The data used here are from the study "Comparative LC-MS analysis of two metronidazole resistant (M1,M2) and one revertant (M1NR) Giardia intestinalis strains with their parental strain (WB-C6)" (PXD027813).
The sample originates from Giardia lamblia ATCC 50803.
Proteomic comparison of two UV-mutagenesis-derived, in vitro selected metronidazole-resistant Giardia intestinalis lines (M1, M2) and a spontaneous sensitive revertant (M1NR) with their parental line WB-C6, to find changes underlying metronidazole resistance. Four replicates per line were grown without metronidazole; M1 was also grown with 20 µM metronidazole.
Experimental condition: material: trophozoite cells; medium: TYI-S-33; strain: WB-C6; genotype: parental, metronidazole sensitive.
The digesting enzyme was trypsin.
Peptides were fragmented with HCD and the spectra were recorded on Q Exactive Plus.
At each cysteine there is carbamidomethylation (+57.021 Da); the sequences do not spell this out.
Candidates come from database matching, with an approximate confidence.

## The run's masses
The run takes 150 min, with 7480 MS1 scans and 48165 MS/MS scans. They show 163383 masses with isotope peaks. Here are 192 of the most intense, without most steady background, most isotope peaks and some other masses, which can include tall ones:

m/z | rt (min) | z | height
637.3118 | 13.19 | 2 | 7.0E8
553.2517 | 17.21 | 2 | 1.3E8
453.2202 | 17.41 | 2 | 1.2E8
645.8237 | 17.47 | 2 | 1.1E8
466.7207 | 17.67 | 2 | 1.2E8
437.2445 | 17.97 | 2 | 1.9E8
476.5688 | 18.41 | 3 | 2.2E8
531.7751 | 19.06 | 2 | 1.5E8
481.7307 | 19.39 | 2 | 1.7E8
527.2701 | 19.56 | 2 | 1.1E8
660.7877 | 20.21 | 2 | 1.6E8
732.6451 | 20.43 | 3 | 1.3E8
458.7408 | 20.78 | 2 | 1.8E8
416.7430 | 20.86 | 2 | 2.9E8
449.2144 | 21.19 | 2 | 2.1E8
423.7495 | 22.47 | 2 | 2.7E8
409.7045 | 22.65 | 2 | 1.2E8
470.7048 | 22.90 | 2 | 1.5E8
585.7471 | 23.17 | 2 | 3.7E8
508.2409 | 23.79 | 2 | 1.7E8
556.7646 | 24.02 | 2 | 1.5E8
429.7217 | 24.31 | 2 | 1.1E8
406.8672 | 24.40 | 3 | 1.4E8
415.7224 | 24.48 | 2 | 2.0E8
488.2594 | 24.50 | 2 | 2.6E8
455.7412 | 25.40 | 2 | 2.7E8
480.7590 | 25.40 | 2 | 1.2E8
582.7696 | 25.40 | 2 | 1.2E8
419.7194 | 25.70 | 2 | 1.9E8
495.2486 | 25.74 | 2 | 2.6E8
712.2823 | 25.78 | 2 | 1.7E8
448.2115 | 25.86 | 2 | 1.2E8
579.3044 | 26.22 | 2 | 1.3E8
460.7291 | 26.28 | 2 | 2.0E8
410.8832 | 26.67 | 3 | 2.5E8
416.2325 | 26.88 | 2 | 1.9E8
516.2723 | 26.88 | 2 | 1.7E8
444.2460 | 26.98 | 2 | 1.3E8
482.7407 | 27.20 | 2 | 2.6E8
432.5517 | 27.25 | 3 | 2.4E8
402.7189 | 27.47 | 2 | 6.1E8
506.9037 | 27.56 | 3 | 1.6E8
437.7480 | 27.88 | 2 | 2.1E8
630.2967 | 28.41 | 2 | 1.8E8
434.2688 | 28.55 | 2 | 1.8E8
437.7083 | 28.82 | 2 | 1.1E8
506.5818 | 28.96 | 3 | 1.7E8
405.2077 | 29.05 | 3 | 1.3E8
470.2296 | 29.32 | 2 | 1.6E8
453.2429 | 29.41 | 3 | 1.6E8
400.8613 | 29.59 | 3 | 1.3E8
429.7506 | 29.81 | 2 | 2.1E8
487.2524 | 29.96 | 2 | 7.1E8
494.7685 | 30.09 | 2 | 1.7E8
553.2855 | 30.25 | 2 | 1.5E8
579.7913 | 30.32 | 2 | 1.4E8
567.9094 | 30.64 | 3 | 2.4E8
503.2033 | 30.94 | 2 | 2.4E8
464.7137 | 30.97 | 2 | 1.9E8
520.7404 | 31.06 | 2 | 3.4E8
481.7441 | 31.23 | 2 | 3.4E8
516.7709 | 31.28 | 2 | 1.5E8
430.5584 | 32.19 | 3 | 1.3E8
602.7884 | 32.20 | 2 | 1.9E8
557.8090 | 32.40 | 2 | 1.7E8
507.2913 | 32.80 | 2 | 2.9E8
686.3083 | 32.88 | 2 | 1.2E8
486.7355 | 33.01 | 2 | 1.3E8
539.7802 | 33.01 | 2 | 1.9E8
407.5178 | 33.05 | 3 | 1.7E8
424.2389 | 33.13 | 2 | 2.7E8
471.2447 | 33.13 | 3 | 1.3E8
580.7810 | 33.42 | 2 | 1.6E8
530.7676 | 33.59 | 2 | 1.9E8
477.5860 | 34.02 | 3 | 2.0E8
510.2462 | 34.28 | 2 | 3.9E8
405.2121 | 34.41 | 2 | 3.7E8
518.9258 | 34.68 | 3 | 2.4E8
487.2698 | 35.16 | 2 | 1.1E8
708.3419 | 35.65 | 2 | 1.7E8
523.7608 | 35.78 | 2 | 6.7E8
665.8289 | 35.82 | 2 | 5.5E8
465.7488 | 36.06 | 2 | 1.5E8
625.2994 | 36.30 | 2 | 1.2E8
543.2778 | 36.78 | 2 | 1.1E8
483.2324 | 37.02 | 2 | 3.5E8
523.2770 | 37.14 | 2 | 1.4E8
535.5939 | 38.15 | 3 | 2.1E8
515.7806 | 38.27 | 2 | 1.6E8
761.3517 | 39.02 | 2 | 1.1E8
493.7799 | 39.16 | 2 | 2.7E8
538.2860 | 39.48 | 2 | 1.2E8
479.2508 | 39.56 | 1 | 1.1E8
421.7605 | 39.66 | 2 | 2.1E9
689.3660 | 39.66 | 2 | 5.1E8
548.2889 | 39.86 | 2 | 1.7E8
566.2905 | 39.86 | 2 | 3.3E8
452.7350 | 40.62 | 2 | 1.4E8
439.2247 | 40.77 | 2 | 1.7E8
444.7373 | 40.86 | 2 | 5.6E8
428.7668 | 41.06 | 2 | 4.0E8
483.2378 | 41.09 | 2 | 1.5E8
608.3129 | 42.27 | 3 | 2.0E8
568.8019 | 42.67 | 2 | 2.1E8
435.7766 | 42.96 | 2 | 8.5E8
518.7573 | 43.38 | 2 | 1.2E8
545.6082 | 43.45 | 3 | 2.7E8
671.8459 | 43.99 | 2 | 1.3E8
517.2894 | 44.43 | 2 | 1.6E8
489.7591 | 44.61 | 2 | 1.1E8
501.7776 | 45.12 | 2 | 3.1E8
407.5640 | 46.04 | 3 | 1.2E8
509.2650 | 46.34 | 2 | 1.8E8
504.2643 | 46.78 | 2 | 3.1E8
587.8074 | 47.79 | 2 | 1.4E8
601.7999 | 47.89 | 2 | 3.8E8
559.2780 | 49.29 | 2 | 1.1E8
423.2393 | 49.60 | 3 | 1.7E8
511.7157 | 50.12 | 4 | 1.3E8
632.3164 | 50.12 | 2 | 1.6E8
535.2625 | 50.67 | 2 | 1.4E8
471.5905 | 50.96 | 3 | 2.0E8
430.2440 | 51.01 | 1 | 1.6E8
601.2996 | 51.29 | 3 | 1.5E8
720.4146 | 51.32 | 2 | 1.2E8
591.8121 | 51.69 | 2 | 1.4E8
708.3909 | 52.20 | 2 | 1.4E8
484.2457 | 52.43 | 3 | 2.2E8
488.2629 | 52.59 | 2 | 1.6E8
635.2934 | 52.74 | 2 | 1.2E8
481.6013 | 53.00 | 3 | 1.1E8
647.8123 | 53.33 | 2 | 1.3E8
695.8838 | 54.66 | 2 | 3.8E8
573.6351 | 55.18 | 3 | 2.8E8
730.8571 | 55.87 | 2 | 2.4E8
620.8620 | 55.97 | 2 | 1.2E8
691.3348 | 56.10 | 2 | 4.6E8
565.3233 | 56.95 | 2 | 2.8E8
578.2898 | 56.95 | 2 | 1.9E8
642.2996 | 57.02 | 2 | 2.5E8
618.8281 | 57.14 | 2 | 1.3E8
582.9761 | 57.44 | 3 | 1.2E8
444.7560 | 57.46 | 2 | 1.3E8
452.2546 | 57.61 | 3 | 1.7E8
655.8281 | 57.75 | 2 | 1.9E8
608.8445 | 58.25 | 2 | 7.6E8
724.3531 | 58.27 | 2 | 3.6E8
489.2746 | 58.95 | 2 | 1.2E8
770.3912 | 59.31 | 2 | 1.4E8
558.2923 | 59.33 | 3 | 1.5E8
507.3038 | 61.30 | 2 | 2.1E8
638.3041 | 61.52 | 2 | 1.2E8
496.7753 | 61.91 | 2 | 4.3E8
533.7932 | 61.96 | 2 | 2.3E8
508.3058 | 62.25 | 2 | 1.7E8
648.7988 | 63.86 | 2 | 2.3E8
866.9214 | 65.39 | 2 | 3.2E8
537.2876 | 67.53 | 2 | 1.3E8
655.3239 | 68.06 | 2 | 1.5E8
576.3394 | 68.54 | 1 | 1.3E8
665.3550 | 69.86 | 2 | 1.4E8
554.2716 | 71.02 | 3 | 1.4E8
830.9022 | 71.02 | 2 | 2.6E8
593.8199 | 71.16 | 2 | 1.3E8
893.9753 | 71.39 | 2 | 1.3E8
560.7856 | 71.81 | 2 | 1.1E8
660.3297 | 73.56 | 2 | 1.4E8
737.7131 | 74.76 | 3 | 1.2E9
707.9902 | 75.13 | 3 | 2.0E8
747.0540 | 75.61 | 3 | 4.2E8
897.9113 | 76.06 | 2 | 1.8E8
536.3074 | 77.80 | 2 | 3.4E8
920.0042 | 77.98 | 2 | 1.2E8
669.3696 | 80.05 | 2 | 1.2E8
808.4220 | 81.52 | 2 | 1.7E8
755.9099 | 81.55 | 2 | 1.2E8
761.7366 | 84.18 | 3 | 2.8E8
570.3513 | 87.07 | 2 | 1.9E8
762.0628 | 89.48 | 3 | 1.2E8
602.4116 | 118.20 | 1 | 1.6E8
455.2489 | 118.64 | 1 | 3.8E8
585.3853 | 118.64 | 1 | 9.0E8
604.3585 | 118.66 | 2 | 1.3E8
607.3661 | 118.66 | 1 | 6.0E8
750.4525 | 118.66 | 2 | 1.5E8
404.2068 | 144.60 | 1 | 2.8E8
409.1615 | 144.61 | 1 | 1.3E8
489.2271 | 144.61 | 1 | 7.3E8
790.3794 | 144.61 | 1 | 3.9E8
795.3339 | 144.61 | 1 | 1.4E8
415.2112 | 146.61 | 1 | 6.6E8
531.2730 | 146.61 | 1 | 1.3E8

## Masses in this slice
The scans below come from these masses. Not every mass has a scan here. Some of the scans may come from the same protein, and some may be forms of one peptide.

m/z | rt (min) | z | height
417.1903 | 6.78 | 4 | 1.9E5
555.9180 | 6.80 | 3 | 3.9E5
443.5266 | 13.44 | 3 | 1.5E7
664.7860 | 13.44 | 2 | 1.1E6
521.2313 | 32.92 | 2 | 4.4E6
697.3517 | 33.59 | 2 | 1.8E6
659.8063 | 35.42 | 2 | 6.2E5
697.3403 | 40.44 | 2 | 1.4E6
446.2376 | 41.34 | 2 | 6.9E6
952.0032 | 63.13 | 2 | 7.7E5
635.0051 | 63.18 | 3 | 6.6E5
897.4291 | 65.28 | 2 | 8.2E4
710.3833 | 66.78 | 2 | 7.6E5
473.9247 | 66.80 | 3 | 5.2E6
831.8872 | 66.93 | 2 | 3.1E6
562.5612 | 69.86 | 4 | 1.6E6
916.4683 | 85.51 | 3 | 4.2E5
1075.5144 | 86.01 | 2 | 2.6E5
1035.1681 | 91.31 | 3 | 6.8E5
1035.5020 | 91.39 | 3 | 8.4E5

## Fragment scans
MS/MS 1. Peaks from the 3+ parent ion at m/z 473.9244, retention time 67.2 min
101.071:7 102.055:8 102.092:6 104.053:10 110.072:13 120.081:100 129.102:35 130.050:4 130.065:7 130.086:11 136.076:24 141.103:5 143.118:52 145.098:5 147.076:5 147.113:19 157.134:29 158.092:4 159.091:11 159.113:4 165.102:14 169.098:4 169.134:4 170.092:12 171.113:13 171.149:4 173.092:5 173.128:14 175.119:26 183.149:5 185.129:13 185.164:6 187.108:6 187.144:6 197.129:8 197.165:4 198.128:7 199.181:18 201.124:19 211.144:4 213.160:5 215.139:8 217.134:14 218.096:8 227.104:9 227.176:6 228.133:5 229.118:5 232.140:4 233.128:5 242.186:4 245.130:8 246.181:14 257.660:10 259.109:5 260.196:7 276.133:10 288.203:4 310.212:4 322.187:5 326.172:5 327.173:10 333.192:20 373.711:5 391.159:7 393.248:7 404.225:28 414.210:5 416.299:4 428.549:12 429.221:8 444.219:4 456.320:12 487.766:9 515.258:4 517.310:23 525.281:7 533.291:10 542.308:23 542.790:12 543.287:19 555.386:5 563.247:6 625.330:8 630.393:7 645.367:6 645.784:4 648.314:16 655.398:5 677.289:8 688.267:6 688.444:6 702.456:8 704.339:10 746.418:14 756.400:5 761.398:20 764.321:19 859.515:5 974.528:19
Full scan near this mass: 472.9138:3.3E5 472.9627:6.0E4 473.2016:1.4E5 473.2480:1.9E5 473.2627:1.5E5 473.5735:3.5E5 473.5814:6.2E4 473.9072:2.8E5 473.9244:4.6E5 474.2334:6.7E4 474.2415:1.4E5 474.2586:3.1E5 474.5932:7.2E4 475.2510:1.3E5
Peptide matches: {"AVFQDLTNDLKR": "99%"}
Source protein: Uncharacterized protein (GL50803_0014921, A8BBR3)
Peak annotations:
- 120.081: Imm-F
- 143.118: a2
- 175.119: y1
- 543.287: y9-17^2
- 974.528: y8
- 746.418: y6
- 171.113: b2
- 542.790: y9-18^2
- 487.766: y8^2
- 625.330: y10^2
- 391.159: internal FQD
- 101.071: Imm-Q
- 645.367: y5
- 373.711: y6^2
- 416.299: y3
- 158.092: y1-17
Likely co-fragmented peptide: KNWLLSNDDWK, charge 3, m/z 473.57; its peaks: y1 147.113, y2 333.192, b4 542.308, y4 563.247, b5 655.398, y5 677.289, y6 764.321

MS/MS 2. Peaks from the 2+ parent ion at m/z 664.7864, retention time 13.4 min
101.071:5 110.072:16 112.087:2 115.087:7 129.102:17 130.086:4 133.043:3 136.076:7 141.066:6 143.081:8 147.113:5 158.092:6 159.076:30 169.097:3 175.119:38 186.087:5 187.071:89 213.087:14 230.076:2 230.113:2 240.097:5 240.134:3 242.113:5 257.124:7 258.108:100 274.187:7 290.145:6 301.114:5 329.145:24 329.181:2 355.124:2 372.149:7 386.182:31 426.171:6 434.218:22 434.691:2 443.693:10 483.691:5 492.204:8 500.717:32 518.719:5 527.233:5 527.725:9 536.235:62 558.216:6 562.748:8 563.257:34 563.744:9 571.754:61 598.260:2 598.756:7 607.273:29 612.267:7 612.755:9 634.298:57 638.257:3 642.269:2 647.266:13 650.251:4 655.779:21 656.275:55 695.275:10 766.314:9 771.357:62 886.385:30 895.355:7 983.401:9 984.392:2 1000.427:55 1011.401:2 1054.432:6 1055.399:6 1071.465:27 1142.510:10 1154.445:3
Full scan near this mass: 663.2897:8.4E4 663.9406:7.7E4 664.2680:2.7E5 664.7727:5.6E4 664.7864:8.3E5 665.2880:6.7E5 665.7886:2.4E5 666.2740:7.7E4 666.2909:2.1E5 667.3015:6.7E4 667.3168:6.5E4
Peptide matches: {"DAAANDHAECVR": "99%"}
Source protein: Uncharacterized protein (GL50803_0014921, A8BBR3)
Peak annotations:
- 258.108: b3
- 187.071: b2
- 536.235: y9^2
- 771.357: y6
- 571.754: y10^2
- 634.298: y5
- 656.275: parent-17^2
- 1000.427: y8
- 175.119: y1
- 563.257: y4
- 500.717: y8^2
- 386.182: y6^2
- 159.076: a2
- 886.385: y7
- 607.273: y11^2
- 1071.465: y9
- 329.145: b4
- 434.218: y3
- 655.779: parent-18^2
- 110.072: Imm-H
- 695.275: b7
- 1142.510: y10
- 443.693: y7^2
- 983.401: y8-17
- 527.725: y9-17^2
- 766.314: b8
- 562.748: y10-18^2
- 492.204: y8-17^2
- 143.081: internal AA
- 274.187: y2
- 372.149: internal AAND
- 598.756: y11-17^2
- 115.087: internal AA-28
- 257.124: internal AAN
- 895.355: b9
- 1054.432: y9-17
- 558.216: b6
- 158.092: y1-17
- 186.087: internal AN
- 527.233: y9-18^2
- 301.114: internal AND
- 240.097: b3-18
- 1154.445: b11
- 133.043: Imm-C(cam)
- 230.076: internal ND
- 434.691: y7-18^2
- 230.113: a3
- 112.087: Imm-R-17

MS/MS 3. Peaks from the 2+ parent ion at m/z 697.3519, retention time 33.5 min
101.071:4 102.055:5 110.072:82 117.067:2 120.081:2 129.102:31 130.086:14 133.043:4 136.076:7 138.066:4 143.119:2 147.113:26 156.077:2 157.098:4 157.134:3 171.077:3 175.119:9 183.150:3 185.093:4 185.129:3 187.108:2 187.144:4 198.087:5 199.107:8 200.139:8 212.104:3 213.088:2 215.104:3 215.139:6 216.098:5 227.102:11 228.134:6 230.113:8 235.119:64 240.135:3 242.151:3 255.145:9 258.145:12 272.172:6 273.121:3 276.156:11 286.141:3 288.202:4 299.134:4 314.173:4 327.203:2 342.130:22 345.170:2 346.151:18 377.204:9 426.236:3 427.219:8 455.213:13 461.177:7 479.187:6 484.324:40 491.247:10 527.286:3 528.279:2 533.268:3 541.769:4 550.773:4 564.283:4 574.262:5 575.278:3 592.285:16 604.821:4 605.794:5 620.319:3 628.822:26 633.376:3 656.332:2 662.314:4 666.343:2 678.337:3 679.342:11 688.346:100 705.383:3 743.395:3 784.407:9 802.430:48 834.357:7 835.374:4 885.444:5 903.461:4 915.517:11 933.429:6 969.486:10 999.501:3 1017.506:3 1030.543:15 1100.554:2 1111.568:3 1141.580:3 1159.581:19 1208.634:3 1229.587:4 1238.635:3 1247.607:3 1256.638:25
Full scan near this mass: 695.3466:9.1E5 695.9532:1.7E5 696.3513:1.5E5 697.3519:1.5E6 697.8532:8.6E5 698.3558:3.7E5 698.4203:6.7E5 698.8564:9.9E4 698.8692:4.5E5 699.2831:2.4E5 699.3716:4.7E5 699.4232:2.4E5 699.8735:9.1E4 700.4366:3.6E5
Peptide matches: {"HPEDLPLTNTEK": "99%"}
Source protein: Uncharacterized protein (GL50803_0014921, A8BBR3)
Peak annotations:
- 688.346: parent-18^2
- 110.072: Imm-H
- 235.119: b2
- 802.430: y7
- 129.102: y1-18
- 628.822: y11^2
- 147.113: y1
- 1256.638: y11
- 342.130: internal PED
- 1159.581: y10
- 346.151: b3-18
- 1030.543: y9
- 130.086: y1-17
- 455.213: internal PEDL
- 258.145: y2-18
- 915.517: y8
- 227.102: internal PE
- 276.156: y2
- 491.247: y4
- 377.204: y3
- 784.407: b7-18
- 199.107: internal PE-28
- 461.177: b4-18
- 215.139: internal LT
- 479.187: b4
- 574.262: b5-18
- 216.098: internal TN
- 885.444: b8-18
- 102.055: Imm-E
- 198.087: internal TN-18
- 903.461: b8
- 550.773: b10-18^2
- 187.144: internal LT-28
- 1229.587: b11-18
- 1247.607: b11
- 620.319: y11-17^2
- 999.501: b9-18
- 1017.506: b9
- 705.383: y6
- 1141.580: y10-18
- 527.286: internal PLTNT
- 1238.635: y11-18
- 426.236: internal PLTN
- 345.170: b6^2
- 1100.554: b10-18

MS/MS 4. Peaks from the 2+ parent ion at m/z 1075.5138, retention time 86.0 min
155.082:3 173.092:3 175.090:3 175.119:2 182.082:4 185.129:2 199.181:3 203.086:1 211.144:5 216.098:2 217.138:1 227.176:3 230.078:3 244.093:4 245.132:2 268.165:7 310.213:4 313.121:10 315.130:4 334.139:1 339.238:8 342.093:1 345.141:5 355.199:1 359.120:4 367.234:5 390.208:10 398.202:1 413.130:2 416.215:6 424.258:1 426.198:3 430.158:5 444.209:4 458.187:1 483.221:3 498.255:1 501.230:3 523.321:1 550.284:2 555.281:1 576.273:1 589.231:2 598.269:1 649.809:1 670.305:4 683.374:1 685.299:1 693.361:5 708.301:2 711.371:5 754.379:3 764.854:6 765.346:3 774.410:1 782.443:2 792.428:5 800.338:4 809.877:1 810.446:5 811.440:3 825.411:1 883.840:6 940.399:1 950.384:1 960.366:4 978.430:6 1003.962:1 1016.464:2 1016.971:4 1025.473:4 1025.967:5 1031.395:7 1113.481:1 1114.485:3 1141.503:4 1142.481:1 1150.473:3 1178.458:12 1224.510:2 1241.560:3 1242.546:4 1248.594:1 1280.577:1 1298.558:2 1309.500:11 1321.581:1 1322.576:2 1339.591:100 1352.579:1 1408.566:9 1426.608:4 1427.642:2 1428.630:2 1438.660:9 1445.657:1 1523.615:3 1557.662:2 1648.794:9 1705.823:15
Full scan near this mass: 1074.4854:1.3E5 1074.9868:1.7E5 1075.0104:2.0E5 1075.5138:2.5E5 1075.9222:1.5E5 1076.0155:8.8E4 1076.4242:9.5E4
Peptide matches: {"ATDGVGPLVPTYWSEADSGAR at M+1": "99%"}
Source protein: Uncharacterized protein (GL50803_0014921, A8BBR3)
Peak annotations:
- 1339.591: y12
- 1705.823: y16
- 390.208: y4
- 1648.794: y15
- 1438.660: y13
- 268.165: internal GPL
- 978.430: y9
- 416.215: a5
- 693.361: b8-18
- 211.144: internal PL
- 810.446: b9
- 711.371: b8
- 792.428: b9-18
- 367.234: internal VGPL
- 345.141: b4
- 1141.503: y10
- 670.305: y12^2
- 310.213: internal PLV
- 444.209: b5
- 1242.546: y11
- 426.198: b5-18
- 173.092: b2
- 483.221: b6-18
- 501.230: b6
- 155.082: b2-18
- 216.098: internal SGA
- 782.443: a9
- 175.119: y1
- 1322.576: y12-17
- 576.273: y6
- 683.374: a8
- 1321.581: y12-18

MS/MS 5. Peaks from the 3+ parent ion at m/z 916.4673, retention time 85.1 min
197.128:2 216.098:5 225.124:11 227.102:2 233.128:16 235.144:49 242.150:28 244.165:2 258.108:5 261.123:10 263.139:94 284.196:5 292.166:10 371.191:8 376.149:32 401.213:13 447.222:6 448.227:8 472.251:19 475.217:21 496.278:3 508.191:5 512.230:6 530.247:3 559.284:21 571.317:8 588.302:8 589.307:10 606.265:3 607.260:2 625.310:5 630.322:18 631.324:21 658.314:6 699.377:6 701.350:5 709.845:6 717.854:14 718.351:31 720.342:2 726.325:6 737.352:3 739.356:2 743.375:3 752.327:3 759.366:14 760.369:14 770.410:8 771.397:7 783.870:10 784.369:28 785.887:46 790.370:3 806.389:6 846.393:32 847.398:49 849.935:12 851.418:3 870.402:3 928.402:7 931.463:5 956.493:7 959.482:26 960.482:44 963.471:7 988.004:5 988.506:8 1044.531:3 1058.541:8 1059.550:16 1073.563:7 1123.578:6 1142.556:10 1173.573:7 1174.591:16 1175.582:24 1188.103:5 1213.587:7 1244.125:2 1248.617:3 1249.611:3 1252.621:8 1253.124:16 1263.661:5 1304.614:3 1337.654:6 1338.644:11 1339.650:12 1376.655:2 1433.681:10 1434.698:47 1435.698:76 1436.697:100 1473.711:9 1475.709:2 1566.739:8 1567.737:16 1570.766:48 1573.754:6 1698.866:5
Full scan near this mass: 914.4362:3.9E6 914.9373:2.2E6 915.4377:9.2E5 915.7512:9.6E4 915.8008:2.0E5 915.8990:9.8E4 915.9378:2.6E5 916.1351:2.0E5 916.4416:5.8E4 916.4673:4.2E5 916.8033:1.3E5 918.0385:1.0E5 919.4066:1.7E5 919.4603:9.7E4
Peptide matches: {"LQEETGILYKPPYAGEWAQGLPER at M+2": "99%"}
Source protein: Uncharacterized protein (GL50803_0014921, A8BBR3)
Peak annotations:
- 1570.766: y14
- 785.887: y14^2
- 242.150: b2
- 1253.124: y22^2 13C
- 401.213: y3
- 849.935: y15^2
- 225.124: b2-17
- 1142.556: y10
- 1473.711: y13
- 988.506: b17^2
- 1252.621: y22^2
- 571.317: y5
- 770.410: y7
- 371.191: b3
- 1213.587: y11
- 956.493: y8
- 771.397: b7
- 699.377: y6
- 1123.578: y20^2
- 658.314: b6
- 284.196: internal GIL
- 258.108: internal AGE
- 988.004: y17^2
- 931.463: y16^2
- 1698.866: y15
- 1188.103: y21^2
- 1044.531: y18^2
- 737.352: y13^2
- 1244.125: y22-17^2
- 1376.655: y12

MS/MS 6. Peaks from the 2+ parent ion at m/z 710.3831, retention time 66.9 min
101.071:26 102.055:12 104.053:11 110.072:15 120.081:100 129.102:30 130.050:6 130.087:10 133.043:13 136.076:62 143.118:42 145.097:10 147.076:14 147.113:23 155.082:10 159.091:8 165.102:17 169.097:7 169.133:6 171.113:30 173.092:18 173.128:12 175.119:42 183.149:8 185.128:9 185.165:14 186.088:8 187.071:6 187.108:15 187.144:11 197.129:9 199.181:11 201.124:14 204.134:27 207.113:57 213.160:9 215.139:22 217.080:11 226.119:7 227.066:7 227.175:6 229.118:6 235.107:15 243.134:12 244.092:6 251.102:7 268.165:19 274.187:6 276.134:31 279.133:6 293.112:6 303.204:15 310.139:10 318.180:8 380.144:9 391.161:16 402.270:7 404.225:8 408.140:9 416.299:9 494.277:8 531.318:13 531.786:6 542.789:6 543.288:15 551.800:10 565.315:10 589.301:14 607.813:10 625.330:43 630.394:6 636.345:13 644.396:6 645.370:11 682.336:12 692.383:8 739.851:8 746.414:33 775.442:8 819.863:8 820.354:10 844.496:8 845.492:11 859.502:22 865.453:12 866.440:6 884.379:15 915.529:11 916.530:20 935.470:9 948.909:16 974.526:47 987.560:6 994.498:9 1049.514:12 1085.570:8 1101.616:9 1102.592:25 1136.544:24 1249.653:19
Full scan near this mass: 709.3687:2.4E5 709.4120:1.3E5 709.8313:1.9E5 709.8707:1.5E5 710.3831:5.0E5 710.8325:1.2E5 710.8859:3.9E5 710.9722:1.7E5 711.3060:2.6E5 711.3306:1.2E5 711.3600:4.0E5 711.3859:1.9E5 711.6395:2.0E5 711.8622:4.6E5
The same neutral mass as scan 1, at another charge and at about the same time. Recurring here: scan 1's b2, y1, y3, y5, y6, y8 and y10^2.
Peptide matches: {"AVFQDLTNDLKR": "99%"}
Source protein: Uncharacterized protein (GL50803_0014921, A8BBR3)
Peak annotations:
- 120.081: Imm-F
- 974.526: y8
- 625.330: y10^2
- 175.119: y1
- 143.118: a2
- 746.414: y6
- 171.113: b2
- 101.071: Imm-Q
- 1102.592: y9
- 859.502: y7
- 1249.653: y10
- 391.161: internal FQD
- 543.288: y9-17^2
- 531.318: y4
- 645.370: y5
- 551.800: y9^2
- 416.299: y3
- 1085.570: y9-17
- 318.180: b3
- 542.789: y9-18^2
Likely co-fragmented peptide: ATLSNCMIEVVGK, charge 2, m/z 711.36; its peaks: y1 147.113, b2 173.092, y2 204.134, y3 303.204, y4 402.270, y6 644.396, y7 775.442, y8 935.470, y9 1049.514, y10 1136.544

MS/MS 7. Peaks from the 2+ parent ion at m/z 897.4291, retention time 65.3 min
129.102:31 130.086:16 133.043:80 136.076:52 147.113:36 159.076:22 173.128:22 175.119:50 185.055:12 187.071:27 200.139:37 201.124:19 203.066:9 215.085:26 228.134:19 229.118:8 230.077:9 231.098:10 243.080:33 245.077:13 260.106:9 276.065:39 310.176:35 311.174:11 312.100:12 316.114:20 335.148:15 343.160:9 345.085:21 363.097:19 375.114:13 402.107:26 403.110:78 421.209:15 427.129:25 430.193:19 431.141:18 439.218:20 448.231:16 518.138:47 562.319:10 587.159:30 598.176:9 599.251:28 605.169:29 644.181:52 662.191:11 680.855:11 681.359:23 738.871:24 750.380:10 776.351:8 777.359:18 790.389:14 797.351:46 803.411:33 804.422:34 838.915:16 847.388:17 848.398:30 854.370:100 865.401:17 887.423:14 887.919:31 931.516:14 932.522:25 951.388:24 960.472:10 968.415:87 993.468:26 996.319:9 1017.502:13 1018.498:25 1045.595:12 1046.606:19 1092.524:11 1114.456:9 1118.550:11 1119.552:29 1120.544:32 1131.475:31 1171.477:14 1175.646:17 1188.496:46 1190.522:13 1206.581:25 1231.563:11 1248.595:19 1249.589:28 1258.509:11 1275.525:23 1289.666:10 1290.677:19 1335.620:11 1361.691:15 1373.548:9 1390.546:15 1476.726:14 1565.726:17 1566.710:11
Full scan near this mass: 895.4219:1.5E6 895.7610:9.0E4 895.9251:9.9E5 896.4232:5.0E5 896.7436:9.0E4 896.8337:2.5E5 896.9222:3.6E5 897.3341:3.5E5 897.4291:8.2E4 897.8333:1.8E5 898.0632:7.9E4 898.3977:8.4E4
Peptide matches: {"NITEENVQDTMTLER at M+1": "85%"}
Source protein: Uncharacterized protein (GL50803_0014921, A8BBR3)
Peak annotations:
- 175.119: y1
- 200.139: a2
- 887.919: parent-18^2
- 848.398: y7-18 13C
- 993.468: y8
- 1206.581: y10
- 228.134: b2
- 865.401: y7
- 847.388: y7-18
- 1565.726: y13
- 1092.524: y9
- 311.174: b3-18
- 1335.620: y11
- 1258.509: b11-17
- 750.380: y6

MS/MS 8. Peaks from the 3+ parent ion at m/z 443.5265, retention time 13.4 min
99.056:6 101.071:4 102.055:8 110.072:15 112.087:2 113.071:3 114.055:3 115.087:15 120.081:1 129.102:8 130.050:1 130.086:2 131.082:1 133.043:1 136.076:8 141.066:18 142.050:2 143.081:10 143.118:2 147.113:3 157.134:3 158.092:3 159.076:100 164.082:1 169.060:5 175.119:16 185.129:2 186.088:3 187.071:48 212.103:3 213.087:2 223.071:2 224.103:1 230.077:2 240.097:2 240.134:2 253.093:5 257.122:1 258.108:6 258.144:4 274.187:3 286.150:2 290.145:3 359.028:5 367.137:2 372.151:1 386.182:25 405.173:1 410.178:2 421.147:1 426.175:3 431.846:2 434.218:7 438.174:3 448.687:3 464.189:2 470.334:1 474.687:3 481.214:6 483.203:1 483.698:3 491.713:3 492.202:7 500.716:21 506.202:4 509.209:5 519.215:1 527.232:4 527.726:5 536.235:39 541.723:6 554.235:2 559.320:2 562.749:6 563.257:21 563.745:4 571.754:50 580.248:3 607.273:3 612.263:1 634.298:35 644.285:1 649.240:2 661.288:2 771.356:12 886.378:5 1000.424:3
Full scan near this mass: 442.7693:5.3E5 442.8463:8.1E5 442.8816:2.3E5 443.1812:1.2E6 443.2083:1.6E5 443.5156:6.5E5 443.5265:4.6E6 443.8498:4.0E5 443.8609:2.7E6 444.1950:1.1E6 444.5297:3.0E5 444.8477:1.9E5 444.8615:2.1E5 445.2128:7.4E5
The same neutral mass as scan 2, in a different charge state and at about the same time. Recurring here: scan 2's y6, y6^2, y7, y8, y8^2, y9^2, y10^2 and y11^2.
Peptide matches: {"DAAANDHAECVR": "99%"}
Source protein: Uncharacterized protein (GL50803_0014921, A8BBR3)
Peak annotations:
- 159.076: a2
- 571.754: y10^2
- 187.071: b2
- 536.235: y9^2
- 634.298: y5
- 386.182: y6^2
- 500.716: y8^2
- 563.257: y4
- 175.119: y1
- 110.072: Imm-H
- 115.087: internal AA-28
- 771.356: y6
- 143.081: internal AA
- 102.055: Imm-E
- 492.202: y8-17^2
- 434.218: y3
- 258.108: b3
- 562.749: y10-18^2
- 169.060: b2-18
- 527.726: y9-17^2
- 886.378: y7
- 253.093: internal DH
- 527.232: y9-18^2
- 607.273: y11^2
- 438.174: internal ANDH
- 1000.424: y8
- 491.713: y8-18^2
- 158.092: y1-17
- 274.187: y2
- 186.088: internal AN
- 112.087: Imm-R-17
- 240.097: b3-18
- 367.137: internal NDH
- 230.077: internal ND
- 372.151: internal AAND
- 133.043: Imm-C(cam)
- 257.122: internal AAN

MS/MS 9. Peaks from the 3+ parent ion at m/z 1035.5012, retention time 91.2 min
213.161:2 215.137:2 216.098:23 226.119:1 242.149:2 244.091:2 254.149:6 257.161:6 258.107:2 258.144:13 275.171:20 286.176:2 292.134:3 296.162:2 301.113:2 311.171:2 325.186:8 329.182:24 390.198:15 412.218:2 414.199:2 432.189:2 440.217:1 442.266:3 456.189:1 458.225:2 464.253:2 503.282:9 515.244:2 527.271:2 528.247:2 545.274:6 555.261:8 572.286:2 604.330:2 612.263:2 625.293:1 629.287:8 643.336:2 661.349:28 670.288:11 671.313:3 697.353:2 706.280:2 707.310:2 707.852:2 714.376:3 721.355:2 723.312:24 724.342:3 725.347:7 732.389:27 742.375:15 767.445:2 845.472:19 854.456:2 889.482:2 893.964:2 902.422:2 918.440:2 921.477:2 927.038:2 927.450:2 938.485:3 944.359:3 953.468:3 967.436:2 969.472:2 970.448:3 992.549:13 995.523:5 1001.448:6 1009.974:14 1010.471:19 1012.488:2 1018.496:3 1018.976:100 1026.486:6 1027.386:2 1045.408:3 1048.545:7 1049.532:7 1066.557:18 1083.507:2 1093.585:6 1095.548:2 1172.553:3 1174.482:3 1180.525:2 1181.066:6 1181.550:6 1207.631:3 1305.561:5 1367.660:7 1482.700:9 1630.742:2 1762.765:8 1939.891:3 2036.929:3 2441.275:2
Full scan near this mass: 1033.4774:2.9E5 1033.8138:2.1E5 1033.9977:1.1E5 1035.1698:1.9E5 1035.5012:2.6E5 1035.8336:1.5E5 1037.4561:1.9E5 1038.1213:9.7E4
Peptide matches: {"SQIINDAPVGAPPTCVDCNTFLAGTLDQK at M+2": "99%"}
Source protein: Uncharacterized protein (GL50803_0014921, A8BBR3)
Peak annotations:
- 1018.976: y18^2
- 661.349: y6
- 732.389: y7
- 329.182: b3
- 216.098: b2
- 275.171: y2
- 845.472: y8
- 1010.471: y18-18^2 13C
- 1066.557: b11
- 742.375: b7
- 390.198: y3
- 1009.974: y18-18^2
- 992.549: y9
- 258.144: y2-17
- 670.288: internal PPTCVD
- 1482.700: y13
- 503.282: y4
- 325.186: internal APVG
- 555.261: internal PPTCV
- 1367.660: y12
- 1049.532: b11-17
- 725.347: b7-17
- 1048.545: b11-18
- 257.161: y2-18
- 254.149: internal PVG
- 1093.585: y10
- 1181.066: y22^2
- 995.523: b10
- 442.266: b4
- 938.485: b9
- 970.448: y17^2
- 1939.891: y17
- 1207.631: y11
- 1172.553: y22-17^2
- 714.376: y7-18
- 2036.929: y18
- 604.330: y5
- 414.199: internal INDA
- 244.091: internal DQ
- 215.137: internal TL
- 643.336: y6-18
- 301.113: internal NDA
- 242.149: internal QI
- 296.162: internal PPT
- 311.171: b3-18
- 458.225: internal TLDQ
- 226.119: internal GAP
- 456.189: internal PPTC

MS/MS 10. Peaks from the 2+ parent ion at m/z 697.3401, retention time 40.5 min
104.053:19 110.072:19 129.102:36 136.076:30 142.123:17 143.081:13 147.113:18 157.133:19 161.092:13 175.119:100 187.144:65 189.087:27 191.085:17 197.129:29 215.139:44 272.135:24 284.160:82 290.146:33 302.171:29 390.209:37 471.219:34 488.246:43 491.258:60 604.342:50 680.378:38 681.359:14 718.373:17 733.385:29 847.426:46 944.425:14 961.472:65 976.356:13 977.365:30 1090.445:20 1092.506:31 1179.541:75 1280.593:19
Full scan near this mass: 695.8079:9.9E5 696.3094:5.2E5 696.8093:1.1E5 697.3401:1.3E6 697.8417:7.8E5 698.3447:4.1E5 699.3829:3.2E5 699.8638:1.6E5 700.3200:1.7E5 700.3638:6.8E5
Peptide matches: {"ITSMNNELTSQR": "99%"}
Source protein: Uncharacterized protein (GL50803_0014921, A8BBR3)
Peak annotations:
- 175.119: y1
- 284.160: b3-18
- 1179.541: y10
- 961.472: y8
- 187.144: a2
- 491.258: y4
- 604.342: y5
- 847.426: y7
- 215.139: b2
- 390.209: y3
- 471.219: internal NNEL
- 1092.506: y9
- 197.129: b2-18
- 302.171: b3
- 733.385: y6
- 189.087: internal TS
- 104.053: Imm-M
- 1280.593: y11
- 161.092: internal TS-28

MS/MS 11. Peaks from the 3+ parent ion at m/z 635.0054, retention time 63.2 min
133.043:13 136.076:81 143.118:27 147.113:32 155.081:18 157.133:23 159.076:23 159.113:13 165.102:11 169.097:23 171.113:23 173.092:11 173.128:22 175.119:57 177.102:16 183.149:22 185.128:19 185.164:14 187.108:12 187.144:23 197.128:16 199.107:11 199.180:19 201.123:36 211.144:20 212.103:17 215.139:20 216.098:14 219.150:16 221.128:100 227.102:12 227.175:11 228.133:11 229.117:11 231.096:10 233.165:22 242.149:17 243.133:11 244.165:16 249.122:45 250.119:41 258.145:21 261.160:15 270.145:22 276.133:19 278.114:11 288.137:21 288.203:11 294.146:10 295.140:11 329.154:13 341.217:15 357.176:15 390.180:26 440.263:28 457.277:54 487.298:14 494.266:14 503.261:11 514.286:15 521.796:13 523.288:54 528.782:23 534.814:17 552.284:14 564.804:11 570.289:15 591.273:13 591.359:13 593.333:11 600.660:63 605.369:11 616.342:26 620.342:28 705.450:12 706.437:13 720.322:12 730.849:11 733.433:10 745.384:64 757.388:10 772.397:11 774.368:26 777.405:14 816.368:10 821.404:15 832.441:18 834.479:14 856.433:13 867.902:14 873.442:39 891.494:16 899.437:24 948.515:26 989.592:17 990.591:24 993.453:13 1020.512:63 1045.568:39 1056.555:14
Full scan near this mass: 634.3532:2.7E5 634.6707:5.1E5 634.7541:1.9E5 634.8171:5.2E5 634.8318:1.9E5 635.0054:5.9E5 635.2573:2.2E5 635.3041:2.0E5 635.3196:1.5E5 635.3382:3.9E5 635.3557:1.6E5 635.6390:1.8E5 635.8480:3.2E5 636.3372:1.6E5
Peptide matches: {"ASQSTLPATPGGTLYPGGVK at M+1": "90%"}
Source protein: Uncharacterized protein (GL50803_0014921, A8BBR3)
Peak annotations:
- 136.076: Imm-Y
- 523.288: y11^2
- 457.277: y5
- 1045.568: y11
- 147.113: y1
- 620.342: y6
- 948.515: y10
- 159.076: b2
- 891.494: y9
- 570.289: b6-18
- 514.286: y11-18^2
- 834.479: y8
- 564.804: y12-18^2

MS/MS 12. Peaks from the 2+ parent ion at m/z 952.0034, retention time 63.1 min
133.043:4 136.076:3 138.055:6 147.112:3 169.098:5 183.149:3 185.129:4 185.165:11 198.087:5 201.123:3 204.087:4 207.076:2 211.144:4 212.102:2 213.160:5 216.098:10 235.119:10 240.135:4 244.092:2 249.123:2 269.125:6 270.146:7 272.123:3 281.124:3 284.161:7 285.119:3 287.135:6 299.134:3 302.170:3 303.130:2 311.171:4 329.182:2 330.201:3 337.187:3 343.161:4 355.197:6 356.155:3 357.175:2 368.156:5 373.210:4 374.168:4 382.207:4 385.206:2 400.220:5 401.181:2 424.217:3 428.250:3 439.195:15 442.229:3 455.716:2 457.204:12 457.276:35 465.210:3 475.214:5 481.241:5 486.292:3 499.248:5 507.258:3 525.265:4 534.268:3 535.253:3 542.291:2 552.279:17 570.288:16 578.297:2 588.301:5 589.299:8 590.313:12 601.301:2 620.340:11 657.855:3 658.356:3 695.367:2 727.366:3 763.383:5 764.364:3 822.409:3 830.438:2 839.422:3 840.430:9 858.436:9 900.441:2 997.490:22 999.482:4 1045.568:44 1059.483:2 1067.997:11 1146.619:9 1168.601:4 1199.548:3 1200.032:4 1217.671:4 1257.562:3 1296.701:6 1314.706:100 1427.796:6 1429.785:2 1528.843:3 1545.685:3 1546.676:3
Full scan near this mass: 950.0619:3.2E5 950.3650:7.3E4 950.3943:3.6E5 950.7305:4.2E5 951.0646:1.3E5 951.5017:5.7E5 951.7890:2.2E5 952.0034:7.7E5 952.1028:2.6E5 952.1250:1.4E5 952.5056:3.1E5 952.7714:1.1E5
Peptide matches: {"ASQSTLPATPGGTLYPGGVK at M+1": "99%"}
Source protein: Uncharacterized protein (GL50803_0014921, A8BBR3)
Peak annotations:
- 1314.706: y14
- 1045.568: y11
- 457.276: y5
- 570.288: b6-18
- 457.204: b5-18
- 620.340: y6
- 216.098: internal SQ
- 1146.619: y12
- 840.430: b9-18 13C
- 589.299: internal PGGTLY
- 270.146: internal PAT
- 284.161: internal STL-18
- 1296.701: y14-18
- 1427.796: y15
- 269.125: b3-18
- 287.135: b3
- 588.301: b6
- 481.241: internal PATPGG
- 198.087: internal SQ-18
- 169.098: internal PA
- 475.214: b5
- 374.168: b4
- 211.144: internal LP
- 311.171: internal PGGV
- 1217.671: y13
- 136.076: Imm-Y
- 147.112: y1
- 658.356: y14^2 13C
- 285.119: internal SQS-18
- 657.855: y14^2
- 356.155: b4-18
- 302.170: internal STL
- 183.149: internal LP-28
- 839.422: b9-18
- 424.217: internal PATPG
- 1528.843: y16
- 303.130: internal SQS
- 329.182: internal GGTL
- 212.102: internal PGG

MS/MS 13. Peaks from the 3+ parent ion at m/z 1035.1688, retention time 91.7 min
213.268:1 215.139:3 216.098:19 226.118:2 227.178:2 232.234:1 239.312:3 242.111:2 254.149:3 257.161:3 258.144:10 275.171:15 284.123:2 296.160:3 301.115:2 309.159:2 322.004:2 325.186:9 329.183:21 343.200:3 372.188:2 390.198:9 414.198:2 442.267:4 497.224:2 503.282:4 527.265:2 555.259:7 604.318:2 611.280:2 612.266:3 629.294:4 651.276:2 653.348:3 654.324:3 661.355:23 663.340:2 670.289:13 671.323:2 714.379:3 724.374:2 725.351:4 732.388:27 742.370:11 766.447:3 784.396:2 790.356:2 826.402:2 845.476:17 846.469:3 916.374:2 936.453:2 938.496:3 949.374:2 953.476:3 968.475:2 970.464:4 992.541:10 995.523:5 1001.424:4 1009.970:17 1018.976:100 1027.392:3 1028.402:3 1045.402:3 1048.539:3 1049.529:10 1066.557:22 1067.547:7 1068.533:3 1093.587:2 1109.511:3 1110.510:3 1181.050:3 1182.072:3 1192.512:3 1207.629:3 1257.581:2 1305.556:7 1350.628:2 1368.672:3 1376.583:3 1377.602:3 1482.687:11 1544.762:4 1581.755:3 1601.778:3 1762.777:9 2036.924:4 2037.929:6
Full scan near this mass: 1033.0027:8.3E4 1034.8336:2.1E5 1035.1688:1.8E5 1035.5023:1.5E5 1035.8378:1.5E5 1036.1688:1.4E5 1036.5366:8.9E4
Peptide matches: {"SQIINDAPVGAPPTCVDCNTFLAGTLDQK at M+1": "99%"}
Source protein: Uncharacterized protein (GL50803_0014921, A8BBR3)
Peak annotations:
- 1018.976: y18^2
- 732.388: y7
- 661.355: y6
- 1066.557: b11
- 329.183: b3
- 216.098: b2
- 1009.970: y18-18^2
- 845.476: y8
- 275.171: y2
- 670.289: internal PPTCVD
- 742.370: b7
- 1482.687: y13
- 1049.529: b11-17
- 258.144: y2-17
- 992.541: y9
- 325.186: internal APVG
- 390.198: y3
- 555.259: internal PPTCV
- 2037.929: y18 13C
- 995.523: b10
- 503.282: y4
- 725.351: b7-17
- 442.267: b4
- 2036.924: y18
- 970.464: y17^2
- 1207.629: y11
- 343.200: internal LAGT
- 296.160: internal PPT
- 714.379: y7-18
- 257.161: y2-18
- 254.149: internal PVG
- 1581.755: y14
- 1048.539: b11-18
- 1181.050: y22^2
- 938.496: b9
- 215.139: internal TL
- 1093.587: y10
- 1350.628: y12-17
- 301.115: internal NDA
- 724.374: b7-18
- 671.323: b6
- 414.198: internal INDA
- 226.118: internal GAP
- 372.188: y3-18
- 284.123: internal DAP
- 227.178: internal II

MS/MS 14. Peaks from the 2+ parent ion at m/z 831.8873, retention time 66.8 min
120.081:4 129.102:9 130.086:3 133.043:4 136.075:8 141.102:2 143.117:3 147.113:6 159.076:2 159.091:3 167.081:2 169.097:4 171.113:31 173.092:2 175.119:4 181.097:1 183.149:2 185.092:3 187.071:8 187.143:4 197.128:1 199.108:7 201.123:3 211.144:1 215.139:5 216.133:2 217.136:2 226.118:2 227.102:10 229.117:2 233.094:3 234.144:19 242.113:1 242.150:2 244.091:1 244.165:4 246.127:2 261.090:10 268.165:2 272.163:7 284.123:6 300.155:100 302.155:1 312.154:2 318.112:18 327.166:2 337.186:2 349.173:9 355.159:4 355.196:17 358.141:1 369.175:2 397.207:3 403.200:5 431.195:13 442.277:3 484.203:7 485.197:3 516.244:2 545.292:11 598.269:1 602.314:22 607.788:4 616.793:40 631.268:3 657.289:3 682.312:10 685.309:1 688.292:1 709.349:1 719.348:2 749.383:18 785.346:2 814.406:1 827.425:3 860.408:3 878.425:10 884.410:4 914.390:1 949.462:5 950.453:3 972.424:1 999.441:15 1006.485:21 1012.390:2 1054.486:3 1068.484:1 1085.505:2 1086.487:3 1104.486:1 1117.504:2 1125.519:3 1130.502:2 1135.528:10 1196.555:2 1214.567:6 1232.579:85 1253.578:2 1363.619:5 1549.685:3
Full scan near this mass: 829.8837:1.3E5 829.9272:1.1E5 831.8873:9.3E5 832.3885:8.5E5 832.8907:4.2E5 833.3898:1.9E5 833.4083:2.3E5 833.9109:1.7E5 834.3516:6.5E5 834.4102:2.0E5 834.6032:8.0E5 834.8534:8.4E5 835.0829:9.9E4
Peptide matches: {"IGEMPEGAEFGPVDSK": "99%"}
Source protein: Uncharacterized protein (GL50803_0014921, A8BBR3)
Peak annotations:
- 300.155: b3
- 1232.579: y12
- 616.793: y12^2
- 171.113: b2
- 602.314: y6
- 1006.485: y10
- 234.144: y2
- 318.112: internal GEM
- 749.383: y7
- 431.195: b4
- 545.292: y5
- 878.425: y8
- 1135.528: y11
- 682.312: y13^2
- 227.102: internal PE
- 261.090: internal EM
- 349.173: y3
- 129.102: y1-18
- 187.071: internal GE
- 272.163: a3
- 199.108: internal PE-28
- 484.203: internal PEGAE
- 147.113: y1
- 284.123: internal PEG
- 1214.567: y12-18
- 1363.619: y13
- 949.462: y9
- 403.200: a4
- 120.081: Imm-F
- 355.159: internal PEGA
- 607.788: y12-18^2
- 631.268: internal PEGAEF
- 130.086: y1-17
- 860.408: y8-18
- 233.094: internal EM-28
- 143.117: a2
- 657.289: b6
- 1549.685: y15
- 369.175: internal GPVD
- 312.154: internal PVD
- 159.076: internal GE-28
- 785.346: b8
- 216.133: y2-18
- 358.141: internal EMP
- 914.390: b9
- 197.128: internal PV

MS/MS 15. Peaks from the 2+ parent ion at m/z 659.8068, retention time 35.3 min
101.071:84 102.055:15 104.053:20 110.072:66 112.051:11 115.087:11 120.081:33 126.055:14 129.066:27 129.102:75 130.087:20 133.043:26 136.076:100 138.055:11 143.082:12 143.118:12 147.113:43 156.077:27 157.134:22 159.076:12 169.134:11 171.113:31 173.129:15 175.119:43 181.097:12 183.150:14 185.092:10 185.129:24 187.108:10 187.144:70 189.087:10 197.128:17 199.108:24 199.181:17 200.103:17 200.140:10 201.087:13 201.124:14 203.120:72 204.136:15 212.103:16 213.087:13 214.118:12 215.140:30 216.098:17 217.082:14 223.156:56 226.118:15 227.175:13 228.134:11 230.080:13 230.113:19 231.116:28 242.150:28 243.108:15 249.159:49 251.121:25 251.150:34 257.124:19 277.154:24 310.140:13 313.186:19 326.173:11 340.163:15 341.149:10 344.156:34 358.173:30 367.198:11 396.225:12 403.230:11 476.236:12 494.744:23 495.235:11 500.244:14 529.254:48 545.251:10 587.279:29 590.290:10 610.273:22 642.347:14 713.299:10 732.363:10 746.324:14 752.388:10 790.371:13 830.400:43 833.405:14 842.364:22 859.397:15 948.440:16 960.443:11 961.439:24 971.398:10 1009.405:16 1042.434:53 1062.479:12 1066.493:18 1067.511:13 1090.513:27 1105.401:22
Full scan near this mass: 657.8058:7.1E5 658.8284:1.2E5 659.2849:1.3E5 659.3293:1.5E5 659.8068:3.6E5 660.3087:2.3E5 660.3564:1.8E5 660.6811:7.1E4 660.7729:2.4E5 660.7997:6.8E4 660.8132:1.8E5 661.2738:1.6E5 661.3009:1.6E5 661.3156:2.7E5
Peptide matches: {"GAQTMGSVSGVTSH": "99%"}
Source protein: Uncharacterized protein (GL50803_0014921, A8BBR3)
Peak annotations:
- 101.071: a2
- 110.072: Imm-H
- 830.400: y9
- 344.156: y3
- 358.173: b4
- 587.279: y6
- 156.077: y1
- 129.066: b2
- 961.439: y10
- 104.053: Imm-M
- 257.124: b3
- 340.163: b4-18
- 243.108: y2
- 500.244: y5
- 1062.479: y11
- 341.149: b4-17

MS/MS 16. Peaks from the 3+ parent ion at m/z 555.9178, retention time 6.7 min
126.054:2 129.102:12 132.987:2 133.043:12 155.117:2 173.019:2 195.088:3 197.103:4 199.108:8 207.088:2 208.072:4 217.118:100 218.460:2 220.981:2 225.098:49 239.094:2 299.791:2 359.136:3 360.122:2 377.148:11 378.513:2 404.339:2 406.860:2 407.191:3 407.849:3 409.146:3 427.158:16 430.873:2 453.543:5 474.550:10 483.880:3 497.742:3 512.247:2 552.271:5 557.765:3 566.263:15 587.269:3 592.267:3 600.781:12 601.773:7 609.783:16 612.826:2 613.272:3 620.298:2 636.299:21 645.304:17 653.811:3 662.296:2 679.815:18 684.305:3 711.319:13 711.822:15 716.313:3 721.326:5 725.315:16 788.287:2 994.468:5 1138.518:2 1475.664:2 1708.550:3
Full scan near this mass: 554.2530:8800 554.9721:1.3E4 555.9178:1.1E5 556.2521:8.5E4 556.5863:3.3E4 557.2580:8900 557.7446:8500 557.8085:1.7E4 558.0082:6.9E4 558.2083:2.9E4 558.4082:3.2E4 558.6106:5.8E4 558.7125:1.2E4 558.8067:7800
Peptide matches: {"SHSDTRPVNHSACPT": "99%"}
Source protein: Uncharacterized protein (GL50803_0014921, A8BBR3)
Peak annotations:
- 217.118: y2
- 225.098: b2
- 636.299: b12-18^2
- 645.304: b12^2
- 427.158: b4
- 725.315: b13^2
- 609.783: b11^2
- 566.263: b10^2
- 600.781: b11-18^2
- 133.043: Imm-C(cam)
- 377.148: y3
- 199.108: y2-18
- 994.468: b9
- 721.326: y13^2
- 197.103: a2
- 359.136: y3-18
- 716.313: b13-18^2
- 684.305: b6
- 497.742: b9^2
- 409.146: b4-18
- 207.088: b2-18
- 620.298: y11^2

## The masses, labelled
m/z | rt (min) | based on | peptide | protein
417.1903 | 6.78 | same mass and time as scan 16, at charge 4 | SHSDTRPVNHSACPT | Uncharacterized protein (A8BBR3)
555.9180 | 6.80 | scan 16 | SHSDTRPVNHSACPT | Uncharacterized protein (A8BBR3)
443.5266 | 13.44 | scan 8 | DAAANDHAECVR | Uncharacterized protein (A8BBR3)
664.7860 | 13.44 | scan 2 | DAAANDHAECVR | Uncharacterized protein (A8BBR3)
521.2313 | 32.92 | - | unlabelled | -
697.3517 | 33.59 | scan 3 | HPEDLPLTNTEK | Uncharacterized protein (A8BBR3)
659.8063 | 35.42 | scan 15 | GAQTMGSVSGVTSH | Uncharacterized protein (A8BBR3)
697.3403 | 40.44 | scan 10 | ITSMNNELTSQR | Uncharacterized protein (A8BBR3)
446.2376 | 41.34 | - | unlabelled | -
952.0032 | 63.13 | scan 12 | ASQSTLPATPGGTLYPGGVK at M+1 | Uncharacterized protein (A8BBR3)
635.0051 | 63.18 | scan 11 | ASQSTLPATPGGTLYPGGVK at M+1 | Uncharacterized protein (A8BBR3)
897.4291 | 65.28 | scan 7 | NITEENVQDTMTLER at M+1 | Uncharacterized protein (A8BBR3)
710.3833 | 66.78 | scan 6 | AVFQDLTNDLKR | Uncharacterized protein (A8BBR3)
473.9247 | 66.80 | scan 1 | AVFQDLTNDLKR | Uncharacterized protein (A8BBR3)
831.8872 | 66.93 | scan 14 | IGEMPEGAEFGPVDSK | Uncharacterized protein (A8BBR3)
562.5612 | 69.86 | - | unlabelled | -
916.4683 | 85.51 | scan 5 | LQEETGILYKPPYAGEWAQGLPER at M+2 | Uncharacterized protein (A8BBR3)
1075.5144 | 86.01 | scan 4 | ATDGVGPLVPTYWSEADSGAR at M+1 | Uncharacterized protein (A8BBR3)
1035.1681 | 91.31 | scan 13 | SQIINDAPVGAPPTCVDCNTFLAGTLDQK at M+1 | Uncharacterized protein (A8BBR3)
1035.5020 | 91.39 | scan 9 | SQIINDAPVGAPPTCVDCNTFLAGTLDQK at M+2 | Uncharacterized protein (A8BBR3)

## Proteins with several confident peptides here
- Scans 1, 2, 3, 4, 5, 6, 7, 8, 9, 10, 11, 12, 13, 14, 15 and 16: 12 peptides of Uncharacterized protein (GL50803_0014921, A8BBR3). These scans cover residues 22-33, 39-50, 61-94, 115-129, 159-187, 269-289, 298-313, 357-371, 394-405, 435-446 and 455-478 of its 498 residues.